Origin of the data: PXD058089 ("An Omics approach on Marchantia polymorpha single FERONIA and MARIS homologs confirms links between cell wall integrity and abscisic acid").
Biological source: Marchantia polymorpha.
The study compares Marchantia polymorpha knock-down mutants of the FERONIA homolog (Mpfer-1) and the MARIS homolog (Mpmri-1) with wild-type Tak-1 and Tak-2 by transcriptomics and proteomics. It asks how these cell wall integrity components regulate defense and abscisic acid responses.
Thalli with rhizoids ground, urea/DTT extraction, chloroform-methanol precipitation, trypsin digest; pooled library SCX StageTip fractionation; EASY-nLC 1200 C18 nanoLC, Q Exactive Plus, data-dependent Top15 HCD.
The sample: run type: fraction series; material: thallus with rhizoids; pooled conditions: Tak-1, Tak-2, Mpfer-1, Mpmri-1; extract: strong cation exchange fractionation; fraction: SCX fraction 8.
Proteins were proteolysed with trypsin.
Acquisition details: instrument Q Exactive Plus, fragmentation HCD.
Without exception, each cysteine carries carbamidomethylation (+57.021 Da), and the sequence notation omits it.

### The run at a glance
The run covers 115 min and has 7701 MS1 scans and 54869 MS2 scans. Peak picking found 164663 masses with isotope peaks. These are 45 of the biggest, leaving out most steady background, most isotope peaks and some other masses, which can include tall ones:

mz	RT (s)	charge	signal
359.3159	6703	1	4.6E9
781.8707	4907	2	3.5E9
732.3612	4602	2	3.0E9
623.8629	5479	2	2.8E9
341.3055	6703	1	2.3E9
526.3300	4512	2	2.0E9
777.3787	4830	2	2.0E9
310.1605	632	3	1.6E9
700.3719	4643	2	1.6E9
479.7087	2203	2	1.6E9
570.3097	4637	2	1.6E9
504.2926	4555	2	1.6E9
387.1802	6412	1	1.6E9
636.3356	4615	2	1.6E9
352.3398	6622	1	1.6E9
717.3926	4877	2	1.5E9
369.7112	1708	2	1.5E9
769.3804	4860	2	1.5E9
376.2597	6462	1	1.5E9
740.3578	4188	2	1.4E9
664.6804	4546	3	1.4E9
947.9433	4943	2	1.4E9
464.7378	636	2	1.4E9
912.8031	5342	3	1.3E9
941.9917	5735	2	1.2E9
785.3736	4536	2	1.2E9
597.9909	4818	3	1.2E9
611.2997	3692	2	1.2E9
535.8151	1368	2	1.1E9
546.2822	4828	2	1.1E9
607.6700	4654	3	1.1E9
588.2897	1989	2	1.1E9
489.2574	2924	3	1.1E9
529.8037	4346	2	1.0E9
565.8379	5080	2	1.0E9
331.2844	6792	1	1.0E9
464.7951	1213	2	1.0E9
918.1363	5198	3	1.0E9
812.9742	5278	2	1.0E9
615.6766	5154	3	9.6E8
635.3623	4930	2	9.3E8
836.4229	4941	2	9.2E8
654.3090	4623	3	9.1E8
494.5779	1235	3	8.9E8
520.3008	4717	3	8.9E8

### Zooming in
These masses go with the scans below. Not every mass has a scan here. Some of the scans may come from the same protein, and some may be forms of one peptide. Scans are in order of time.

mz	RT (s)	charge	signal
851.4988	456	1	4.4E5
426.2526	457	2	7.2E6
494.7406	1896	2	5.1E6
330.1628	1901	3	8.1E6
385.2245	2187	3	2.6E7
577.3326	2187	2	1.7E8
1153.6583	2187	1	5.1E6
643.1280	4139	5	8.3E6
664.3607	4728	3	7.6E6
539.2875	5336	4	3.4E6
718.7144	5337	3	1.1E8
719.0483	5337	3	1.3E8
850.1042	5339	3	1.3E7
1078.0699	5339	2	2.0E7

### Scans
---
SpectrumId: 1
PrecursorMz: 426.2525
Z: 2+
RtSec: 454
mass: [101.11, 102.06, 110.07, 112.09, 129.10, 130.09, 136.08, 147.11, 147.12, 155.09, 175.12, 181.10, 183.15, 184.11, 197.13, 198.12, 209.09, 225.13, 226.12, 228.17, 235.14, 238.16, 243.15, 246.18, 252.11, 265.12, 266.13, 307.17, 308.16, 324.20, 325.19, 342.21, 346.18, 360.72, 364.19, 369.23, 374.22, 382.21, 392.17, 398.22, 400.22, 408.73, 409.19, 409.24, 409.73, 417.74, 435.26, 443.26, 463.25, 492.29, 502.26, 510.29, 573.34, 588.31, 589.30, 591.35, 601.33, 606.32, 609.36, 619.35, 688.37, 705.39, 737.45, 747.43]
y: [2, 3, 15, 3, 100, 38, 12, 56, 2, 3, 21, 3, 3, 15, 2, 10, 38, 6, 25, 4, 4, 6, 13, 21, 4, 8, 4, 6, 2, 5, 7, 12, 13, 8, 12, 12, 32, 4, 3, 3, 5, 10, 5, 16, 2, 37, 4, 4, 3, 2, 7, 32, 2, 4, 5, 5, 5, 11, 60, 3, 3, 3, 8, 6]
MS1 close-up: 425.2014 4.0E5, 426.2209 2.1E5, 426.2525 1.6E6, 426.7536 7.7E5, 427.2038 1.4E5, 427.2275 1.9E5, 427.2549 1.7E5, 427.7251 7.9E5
First choice: NKVTYVK (99%)
Source protein: Dihydrolipoyl dehydrogenase (AXG93_2015s1160, A0A176W2X0)
Fragment matches: 147.11 (y1+); 246.18 (y2+); 409.24 (y3+); 510.29 (y4+); 609.36 (y5+); 737.45 (y6+); 369.23 (y6++); 243.15 (b2+); 342.21 (b3+); 443.26 (b4+); 606.32 (b5+); 705.39 (b6+); 129.10 (y1-H2O+); 130.09 (y1-NH3+); 228.17 (y2-H2O+); 492.29 (y4-H2O+); 591.35 (y5-H2O+); 360.72 (y6-NH3++); 225.13 (b2-H2O+); 226.12 (b2-NH3+); 324.20 (b3-H2O+); 325.19 (b3-NH3+); 588.31 (b5-H2O+); 589.30 (b5-NH3+); 688.37 (b6-NH3+); 417.74 (parent-NH3++); 265.12 (TY internal); 346.18 (VTY-H2O internal); 364.19 (VTY internal); 463.25 (VTYV internal); 101.11 (immonium K); 136.08 (immonium Y)

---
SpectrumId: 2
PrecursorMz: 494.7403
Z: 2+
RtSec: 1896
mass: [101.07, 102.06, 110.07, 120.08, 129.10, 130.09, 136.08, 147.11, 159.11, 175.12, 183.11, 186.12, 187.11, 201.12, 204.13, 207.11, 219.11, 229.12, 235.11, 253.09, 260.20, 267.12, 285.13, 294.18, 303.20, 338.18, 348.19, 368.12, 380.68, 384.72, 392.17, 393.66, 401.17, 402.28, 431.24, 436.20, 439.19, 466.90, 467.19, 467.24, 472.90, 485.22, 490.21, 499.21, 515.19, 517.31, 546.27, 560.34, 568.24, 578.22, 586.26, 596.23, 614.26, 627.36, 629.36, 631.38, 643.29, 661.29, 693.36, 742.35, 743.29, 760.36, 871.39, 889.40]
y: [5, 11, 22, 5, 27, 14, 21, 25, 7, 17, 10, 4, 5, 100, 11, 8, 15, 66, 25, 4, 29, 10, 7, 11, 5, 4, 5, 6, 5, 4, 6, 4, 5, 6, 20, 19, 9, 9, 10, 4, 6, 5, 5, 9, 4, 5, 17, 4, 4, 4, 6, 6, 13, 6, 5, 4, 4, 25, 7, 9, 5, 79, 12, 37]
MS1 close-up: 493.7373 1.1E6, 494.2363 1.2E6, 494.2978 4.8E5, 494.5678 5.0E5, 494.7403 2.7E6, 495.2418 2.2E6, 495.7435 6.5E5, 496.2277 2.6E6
First choice: VEVDDHFK (99%)
Source protein: Dihydrolipoyl dehydrogenase (AXG93_2015s1160, A0A176W2X0)
Fragment matches: 147.11 (y1+); 294.18 (y2+); 431.24 (y3+); 546.27 (y4+); 661.29 (y5+); 760.36 (y6+); 380.68 (y6++); 889.40 (y7+); 229.12 (b2+); 129.10 (y1-H2O+); 130.09 (y1-NH3+); 643.29 (y5-H2O+); 742.35 (y6-H2O+); 871.39 (y7-H2O+); 436.20 (y7-H2O++); 201.12 (a2+); 253.09 (DH internal); 285.13 (HF internal); 368.12 (DDH internal); 467.19 (VDDH internal); 515.19 (DDHF internal); 102.06 (immonium E); 110.07 (immonium H); 120.08 (immonium F)

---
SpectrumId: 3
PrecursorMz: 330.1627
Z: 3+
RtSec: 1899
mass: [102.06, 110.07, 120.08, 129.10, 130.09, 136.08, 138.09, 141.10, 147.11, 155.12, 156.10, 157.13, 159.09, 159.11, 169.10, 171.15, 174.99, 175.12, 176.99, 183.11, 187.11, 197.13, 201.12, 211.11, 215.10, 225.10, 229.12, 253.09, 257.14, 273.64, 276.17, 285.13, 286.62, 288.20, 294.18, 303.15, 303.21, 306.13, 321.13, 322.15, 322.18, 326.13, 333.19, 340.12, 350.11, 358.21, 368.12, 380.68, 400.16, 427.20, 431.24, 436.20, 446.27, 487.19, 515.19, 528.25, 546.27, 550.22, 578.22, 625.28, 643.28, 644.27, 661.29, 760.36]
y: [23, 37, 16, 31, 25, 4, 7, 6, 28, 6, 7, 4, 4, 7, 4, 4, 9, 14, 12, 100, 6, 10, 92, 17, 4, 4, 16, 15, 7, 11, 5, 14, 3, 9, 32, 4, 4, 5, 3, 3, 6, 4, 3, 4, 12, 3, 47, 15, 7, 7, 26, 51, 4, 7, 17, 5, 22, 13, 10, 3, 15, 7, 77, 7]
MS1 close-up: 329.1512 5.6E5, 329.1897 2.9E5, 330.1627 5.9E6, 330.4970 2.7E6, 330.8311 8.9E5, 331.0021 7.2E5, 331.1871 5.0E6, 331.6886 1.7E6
Same neutral mass as scan 2, at another charge and at about the same time. The peaks in common include scan 2's b2+, y1+, y2+, y3+, y4+, y5+, y6+ and y6++.
First choice: VEVDDHFK (99%)
Source protein: Dihydrolipoyl dehydrogenase (AXG93_2015s1160, A0A176W2X0)
Fragment matches: 147.11 (y1+); 294.18 (y2+); 431.24 (y3+); 546.27 (y4+); 273.64 (y4++); 661.29 (y5+); 760.36 (y6+); 380.68 (y6++); 229.12 (b2+); 129.10 (y1-H2O+); 130.09 (y1-NH3+); 276.17 (y2-H2O+); 528.25 (y4-H2O+); 643.28 (y5-H2O+); 644.27 (y5-NH3+); 322.15 (y5-H2O++); 436.20 (y7-H2O++); 211.11 (b2-H2O+); 201.12 (a2+); 187.11 (VD-CO internal); 215.10 (VD internal); 225.10 (DH-CO internal); 253.09 (DH internal); 257.14 (HF-CO internal); 285.13 (HF internal); 368.12 (DDH internal); 400.16 (DHF internal); 515.19 (DDHF internal); 102.06 (immonium E); 110.07 (immonium H); 120.08 (immonium F)

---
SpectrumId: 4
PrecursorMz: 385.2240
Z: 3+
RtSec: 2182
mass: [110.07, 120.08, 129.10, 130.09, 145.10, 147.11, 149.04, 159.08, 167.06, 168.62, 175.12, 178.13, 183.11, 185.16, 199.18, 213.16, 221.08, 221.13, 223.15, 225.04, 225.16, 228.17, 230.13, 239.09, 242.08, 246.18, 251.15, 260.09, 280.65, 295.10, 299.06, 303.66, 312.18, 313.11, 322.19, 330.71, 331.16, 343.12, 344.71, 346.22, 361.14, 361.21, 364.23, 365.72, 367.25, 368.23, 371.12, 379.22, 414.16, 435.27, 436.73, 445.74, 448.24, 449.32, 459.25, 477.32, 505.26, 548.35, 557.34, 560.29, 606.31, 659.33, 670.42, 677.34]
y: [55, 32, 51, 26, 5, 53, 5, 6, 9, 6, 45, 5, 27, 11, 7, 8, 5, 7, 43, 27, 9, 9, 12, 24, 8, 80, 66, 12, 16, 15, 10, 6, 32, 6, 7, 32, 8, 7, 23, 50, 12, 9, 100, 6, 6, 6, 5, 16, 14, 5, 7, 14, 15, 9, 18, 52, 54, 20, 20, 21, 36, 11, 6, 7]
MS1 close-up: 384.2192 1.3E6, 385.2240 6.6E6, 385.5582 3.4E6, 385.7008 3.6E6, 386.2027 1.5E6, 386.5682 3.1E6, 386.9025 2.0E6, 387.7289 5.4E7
First choice: HIIIATGSDVK (99%)
Source protein: Dihydrolipoyl dehydrogenase (AXG93_2015s1160, A0A176W2X0)
Fragment matches: 147.11 (y1+); 246.18 (y2+); 361.21 (y3+); 448.24 (y4+); 505.26 (y5+); 606.31 (y6+); 303.66 (y6++); 677.34 (y7+); 251.15 (b2+); 364.23 (b3+); 477.32 (b4+); 548.35 (b5+); 129.10 (y1-H2O+); 130.09 (y1-NH3+); 228.17 (y2-H2O+); 659.33 (y7-H2O+); 346.22 (b3-H2O+); 344.71 (b7-H2O++); 445.74 (b9-H2O++); 223.15 (a2+); 449.32 (a4+); 379.22 (parent-H2O+++); 159.08 (TG internal); 242.08 (GSD-H2O internal); 260.09 (GSD internal); 361.14 (TGSD internal); 110.07 (immonium H)

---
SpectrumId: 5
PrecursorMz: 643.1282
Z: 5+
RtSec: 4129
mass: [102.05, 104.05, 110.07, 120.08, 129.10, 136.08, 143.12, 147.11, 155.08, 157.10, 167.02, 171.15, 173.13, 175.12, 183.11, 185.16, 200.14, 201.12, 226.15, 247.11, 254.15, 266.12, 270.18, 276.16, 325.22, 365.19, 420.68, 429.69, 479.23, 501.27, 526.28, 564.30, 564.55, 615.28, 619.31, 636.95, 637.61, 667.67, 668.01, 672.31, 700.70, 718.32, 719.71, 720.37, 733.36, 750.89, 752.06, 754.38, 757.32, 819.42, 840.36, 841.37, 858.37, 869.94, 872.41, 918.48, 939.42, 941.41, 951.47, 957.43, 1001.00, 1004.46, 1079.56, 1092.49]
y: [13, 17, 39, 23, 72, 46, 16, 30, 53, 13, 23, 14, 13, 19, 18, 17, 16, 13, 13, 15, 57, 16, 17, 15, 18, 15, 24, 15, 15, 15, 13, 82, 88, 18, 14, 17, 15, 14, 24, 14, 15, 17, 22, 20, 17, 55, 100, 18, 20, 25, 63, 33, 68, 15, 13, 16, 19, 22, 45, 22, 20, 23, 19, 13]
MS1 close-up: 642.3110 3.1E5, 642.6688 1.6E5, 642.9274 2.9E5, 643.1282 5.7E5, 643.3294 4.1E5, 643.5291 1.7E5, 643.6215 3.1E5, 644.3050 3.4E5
First choice: AGHVNYDTVPGVVYTHPEVASVGKTEEQVK isolated at M+1 (99%)
Source protein: Dihydrolipoyl dehydrogenase (AXG93_2015s1160, A0A176W2X0)
Fragment matches: 147.11 (y1+); 733.36 (y6+); 918.48 (y8+); 750.89 (y14++); 819.42 (y15++); 869.94 (y16++); 951.47 (y17++); 1001.00 (y18++); 667.67 (y18+++); 700.70 (y19+++); 719.71 (y20+++); 752.06 (y21+++); 266.12 (b3+); 365.19 (b4+); 479.23 (b5+); 757.32 (b7+); 858.37 (b8+); 429.69 (b8++); 957.43 (b9+); 129.10 (y1-H2O+); 840.36 (b8-H2O+); 420.68 (b8-H2O++); 939.42 (b9-H2O+); 155.08 (PG internal); 157.10 (GV internal); 173.13 (TV-CO internal); 183.11 (TV-H2O internal); 201.12 (TV internal); 254.15 (VPG internal); 102.05 (immonium E); 110.07 (immonium H); 136.08 (immonium Y); 668.01 (y18+++ M+1)

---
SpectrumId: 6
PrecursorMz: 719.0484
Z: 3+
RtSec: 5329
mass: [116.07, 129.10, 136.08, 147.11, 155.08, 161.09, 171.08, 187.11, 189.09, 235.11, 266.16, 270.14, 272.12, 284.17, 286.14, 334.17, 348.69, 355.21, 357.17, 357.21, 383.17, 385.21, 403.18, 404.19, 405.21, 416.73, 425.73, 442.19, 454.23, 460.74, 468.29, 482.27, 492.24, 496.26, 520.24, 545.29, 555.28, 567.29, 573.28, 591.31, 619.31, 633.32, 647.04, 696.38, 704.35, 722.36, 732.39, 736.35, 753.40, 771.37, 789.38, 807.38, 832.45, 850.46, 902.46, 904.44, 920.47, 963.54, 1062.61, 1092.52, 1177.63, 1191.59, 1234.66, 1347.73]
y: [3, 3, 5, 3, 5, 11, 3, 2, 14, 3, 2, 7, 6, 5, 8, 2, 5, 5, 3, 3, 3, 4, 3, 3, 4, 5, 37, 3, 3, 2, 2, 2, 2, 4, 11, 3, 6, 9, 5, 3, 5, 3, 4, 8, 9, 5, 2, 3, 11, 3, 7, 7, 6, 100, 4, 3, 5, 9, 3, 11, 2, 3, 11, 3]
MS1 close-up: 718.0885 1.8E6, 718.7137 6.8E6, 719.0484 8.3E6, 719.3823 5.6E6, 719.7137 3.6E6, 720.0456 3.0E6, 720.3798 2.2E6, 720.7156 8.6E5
First choice: TSVDGIYAIGDVIPGPMLAHK isolated at M+1 (99%)
Source protein: Dihydrolipoyl dehydrogenase (AXG93_2015s1160, A0A176W2X0)
Fragment matches: 147.11 (y1+); 284.17 (y2+); 355.21 (y3+); 468.29 (y4+); 696.38 (y6+); 348.69 (y6++); 753.40 (y7+); 850.46 (y8+); 425.73 (y8++); 963.54 (y9+); 482.27 (y9++); 1062.61 (y10+); 1177.63 (y11+); 1234.66 (y12+); 1347.73 (y13+); 189.09 (b2+); 403.18 (b4+); 573.28 (b6+); 736.35 (b7+); 807.38 (b8+); 920.47 (b9+); 1092.52 (b11+); 1191.59 (b12+); 129.10 (y1-H2O+); 266.16 (y2-H2O+); 171.08 (b2-H2O+); 270.14 (b3-H2O+); 442.19 (b5-H2O+); 555.28 (b6-H2O+); 789.38 (b8-H2O+); 902.46 (b9-H2O+); 161.09 (a2+); 545.29 (a6+); 155.08 (PG internal); 187.11 (SV internal); 235.11 (YA internal); 272.12 (VDG internal); 286.14 (DGI internal); 334.17 (GIY internal); 357.17 (AIGD internal); 383.17 (PGPM internal); 385.21 (VDGI internal); 405.21 (GIYA internal); 496.26 (PGPML internal); 567.29 (PGPMLA internal); 136.08 (immonium Y)

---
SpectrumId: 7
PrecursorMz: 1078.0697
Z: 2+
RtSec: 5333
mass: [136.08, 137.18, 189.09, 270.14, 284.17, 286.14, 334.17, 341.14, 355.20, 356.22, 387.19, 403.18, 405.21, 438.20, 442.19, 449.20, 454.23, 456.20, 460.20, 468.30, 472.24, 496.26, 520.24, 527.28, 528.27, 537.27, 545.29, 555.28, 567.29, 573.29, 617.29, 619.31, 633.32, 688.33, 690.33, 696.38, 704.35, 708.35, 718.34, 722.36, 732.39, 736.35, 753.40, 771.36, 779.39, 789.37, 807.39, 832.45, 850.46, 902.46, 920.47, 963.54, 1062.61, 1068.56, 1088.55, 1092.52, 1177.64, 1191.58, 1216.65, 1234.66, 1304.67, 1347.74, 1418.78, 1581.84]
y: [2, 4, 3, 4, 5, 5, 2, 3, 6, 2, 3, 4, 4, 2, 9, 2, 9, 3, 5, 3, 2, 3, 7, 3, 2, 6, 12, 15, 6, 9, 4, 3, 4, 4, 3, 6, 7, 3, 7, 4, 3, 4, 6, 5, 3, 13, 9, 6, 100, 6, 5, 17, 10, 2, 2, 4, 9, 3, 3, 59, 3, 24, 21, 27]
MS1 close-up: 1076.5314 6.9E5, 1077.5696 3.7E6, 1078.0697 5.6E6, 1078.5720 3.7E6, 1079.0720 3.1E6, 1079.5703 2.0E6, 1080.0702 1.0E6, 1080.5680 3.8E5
First choice: TSVDGIYAIGDVIPGPMLAHK isolated at M+1 (99%)
Source protein: Dihydrolipoyl dehydrogenase (AXG93_2015s1160, A0A176W2X0)
Fragment matches: 284.17 (y2+); 355.20 (y3+); 468.30 (y4+); 696.38 (y6+); 753.40 (y7+); 850.46 (y8+); 963.54 (y9+); 1062.61 (y10+); 1177.64 (y11+); 1234.66 (y12+); 1347.74 (y13+); 1418.78 (y14+); 1581.84 (y15+); 189.09 (b2+); 403.18 (b4+); 460.20 (b5+); 573.29 (b6+); 736.35 (b7+); 807.39 (b8+); 920.47 (b9+); 1092.52 (b11+); 1191.58 (b12+); 1304.67 (b13+); 1216.65 (y12-H2O+); 270.14 (b3-H2O+); 442.19 (b5-H2O+); 555.28 (b6-H2O+); 718.34 (b7-H2O+); 789.37 (b8-H2O+); 902.46 (b9-H2O+); 545.29 (a6+); 708.35 (a7+); 779.39 (a8+); 1068.56 (parent-H2O++); 286.14 (DGI internal); 334.17 (GIY internal); 405.21 (GIYA internal); 496.26 (PGPML internal); 567.29 (PGPMLA internal); 136.08 (immonium Y)

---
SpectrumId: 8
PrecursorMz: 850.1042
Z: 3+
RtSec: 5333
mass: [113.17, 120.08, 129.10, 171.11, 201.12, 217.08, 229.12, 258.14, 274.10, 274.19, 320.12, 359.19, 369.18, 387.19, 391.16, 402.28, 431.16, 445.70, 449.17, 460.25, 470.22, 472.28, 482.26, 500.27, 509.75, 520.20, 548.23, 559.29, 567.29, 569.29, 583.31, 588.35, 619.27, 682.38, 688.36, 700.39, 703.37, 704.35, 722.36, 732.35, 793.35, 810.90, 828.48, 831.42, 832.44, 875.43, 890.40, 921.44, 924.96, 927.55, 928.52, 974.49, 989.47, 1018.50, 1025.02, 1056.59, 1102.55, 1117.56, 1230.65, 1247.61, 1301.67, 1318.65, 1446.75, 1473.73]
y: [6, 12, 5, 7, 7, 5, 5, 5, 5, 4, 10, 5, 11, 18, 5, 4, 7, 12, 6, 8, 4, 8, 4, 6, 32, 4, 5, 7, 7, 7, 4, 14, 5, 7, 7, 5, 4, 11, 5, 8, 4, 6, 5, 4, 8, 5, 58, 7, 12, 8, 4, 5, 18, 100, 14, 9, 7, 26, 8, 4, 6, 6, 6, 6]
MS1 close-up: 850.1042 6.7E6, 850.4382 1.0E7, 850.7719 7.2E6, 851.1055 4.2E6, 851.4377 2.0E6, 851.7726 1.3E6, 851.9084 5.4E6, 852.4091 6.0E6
First choice: LGSEITVVEFGDAIVPSMDGEVRK (99%)
Source protein: Dihydrolipoyl dehydrogenase (AXG93_2015s1160, A0A176W2X0)
Fragment matches: 402.28 (y3+); 588.35 (y5+); 703.37 (y6+); 921.44 (y8+); 1018.50 (y9+); 509.75 (y9++); 1117.56 (y10+); 559.29 (y10++); 1230.65 (y11+); 1473.73 (y14+); 810.90 (y15++); 875.43 (y16++); 924.96 (y17++); 974.49 (y18++); 1025.02 (y19++); 171.11 (b2+); 258.14 (b3+); 387.19 (b4+); 500.27 (b5+); 700.39 (b7+); 1247.61 (b12+); 1318.65 (b13+); 129.10 (y1-H2O+); 369.18 (b4-H2O+); 482.26 (b5-H2O+); 583.31 (b6-H2O+); 682.38 (b7-H2O+); 359.19 (a4+); 472.28 (a5+); 201.12 (TV internal); 217.08 (SE internal); 229.12 (VE internal); 274.10 (GSE internal); 320.12 (FGD internal); 391.16 (FGDA internal); 431.16 (PSMD internal); 449.17 (EFGD internal); 120.08 (immonium F)

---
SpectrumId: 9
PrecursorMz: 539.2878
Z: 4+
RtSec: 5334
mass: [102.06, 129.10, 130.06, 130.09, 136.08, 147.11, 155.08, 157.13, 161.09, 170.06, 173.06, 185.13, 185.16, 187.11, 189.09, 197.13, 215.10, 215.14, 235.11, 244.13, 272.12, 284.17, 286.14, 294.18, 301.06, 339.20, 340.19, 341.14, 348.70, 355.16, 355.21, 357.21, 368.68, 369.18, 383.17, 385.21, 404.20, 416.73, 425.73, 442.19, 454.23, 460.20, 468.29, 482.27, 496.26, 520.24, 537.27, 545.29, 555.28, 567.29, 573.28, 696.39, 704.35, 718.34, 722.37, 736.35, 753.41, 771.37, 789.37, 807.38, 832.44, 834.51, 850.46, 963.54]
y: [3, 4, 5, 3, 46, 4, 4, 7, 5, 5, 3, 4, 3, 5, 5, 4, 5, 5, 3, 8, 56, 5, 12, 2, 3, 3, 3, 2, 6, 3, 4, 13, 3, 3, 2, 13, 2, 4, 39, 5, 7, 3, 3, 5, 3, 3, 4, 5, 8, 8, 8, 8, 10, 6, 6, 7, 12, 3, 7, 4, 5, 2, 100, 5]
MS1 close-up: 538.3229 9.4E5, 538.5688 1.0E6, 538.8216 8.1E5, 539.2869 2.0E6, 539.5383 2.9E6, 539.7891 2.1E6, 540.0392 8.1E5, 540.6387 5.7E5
First choice: TSVDGIYAIGDVIPGPMLAHK (99%)
Source protein: Dihydrolipoyl dehydrogenase (AXG93_2015s1160, A0A176W2X0)
Fragment matches: 147.11 (y1+); 284.17 (y2+); 355.21 (y3+); 468.29 (y4+); 696.39 (y6+); 348.70 (y6++); 753.41 (y7+); 850.46 (y8+); 425.73 (y8++); 963.54 (y9+); 482.27 (y9++); 189.09 (b2+); 460.20 (b5+); 573.28 (b6+); 736.35 (b7+); 807.38 (b8+); 129.10 (y1-H2O+); 130.09 (y1-NH3+); 442.19 (b5-H2O+); 555.28 (b6-H2O+); 718.34 (b7-H2O+); 789.37 (b8-H2O+); 161.09 (a2+); 545.29 (a6+); 155.08 (PG internal); 157.13 (AI-CO internal); 173.06 (DG internal); 185.13 (AI internal); 187.11 (SV internal); 215.10 (VD internal); 235.11 (YA internal); 272.12 (VDG internal); 286.14 (DGI internal); 383.17 (PGPM internal); 385.21 (VDGI internal); 496.26 (PGPML internal); 567.29 (PGPMLA internal); 136.08 (immonium Y)

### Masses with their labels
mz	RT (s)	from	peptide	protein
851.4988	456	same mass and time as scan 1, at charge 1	NKVTYVK	Dihydrolipoyl dehydrogenase (A0A176W2X0)
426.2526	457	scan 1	NKVTYVK	Dihydrolipoyl dehydrogenase (A0A176W2X0)
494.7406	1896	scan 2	VEVDDHFK	Dihydrolipoyl dehydrogenase (A0A176W2X0)
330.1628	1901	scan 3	VEVDDHFK	Dihydrolipoyl dehydrogenase (A0A176W2X0)
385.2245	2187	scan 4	HIIIATGSDVK	Dihydrolipoyl dehydrogenase (A0A176W2X0)
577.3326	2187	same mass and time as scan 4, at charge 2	HIIIATGSDVK	Dihydrolipoyl dehydrogenase (A0A176W2X0)
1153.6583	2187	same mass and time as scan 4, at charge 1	HIIIATGSDVK	Dihydrolipoyl dehydrogenase (A0A176W2X0)
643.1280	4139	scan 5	AGHVNYDTVPGVVYTHPEVASVGKTEEQVK isolated at M+1	Dihydrolipoyl dehydrogenase (A0A176W2X0)
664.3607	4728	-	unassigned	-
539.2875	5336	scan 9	TSVDGIYAIGDVIPGPMLAHK	Dihydrolipoyl dehydrogenase (A0A176W2X0)
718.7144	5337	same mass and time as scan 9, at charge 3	TSVDGIYAIGDVIPGPMLAHK	Dihydrolipoyl dehydrogenase (A0A176W2X0)
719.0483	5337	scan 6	TSVDGIYAIGDVIPGPMLAHK isolated at M+1	Dihydrolipoyl dehydrogenase (A0A176W2X0)
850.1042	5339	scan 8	LGSEITVVEFGDAIVPSMDGEVRK	Dihydrolipoyl dehydrogenase (A0A176W2X0)
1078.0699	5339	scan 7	TSVDGIYAIGDVIPGPMLAHK isolated at M+1	Dihydrolipoyl dehydrogenase (A0A176W2X0)

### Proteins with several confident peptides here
- Scans 1, 2, 3, 4, 5, 6, 7, 8 and 9: 6 peptides of Dihydrolipoyl dehydrogenase (AXG93_2015s1160, A0A176W2X0). These scans cover residues 158-164, 191-201, 248-271, 348-376 and 392-421 of its 519 residues.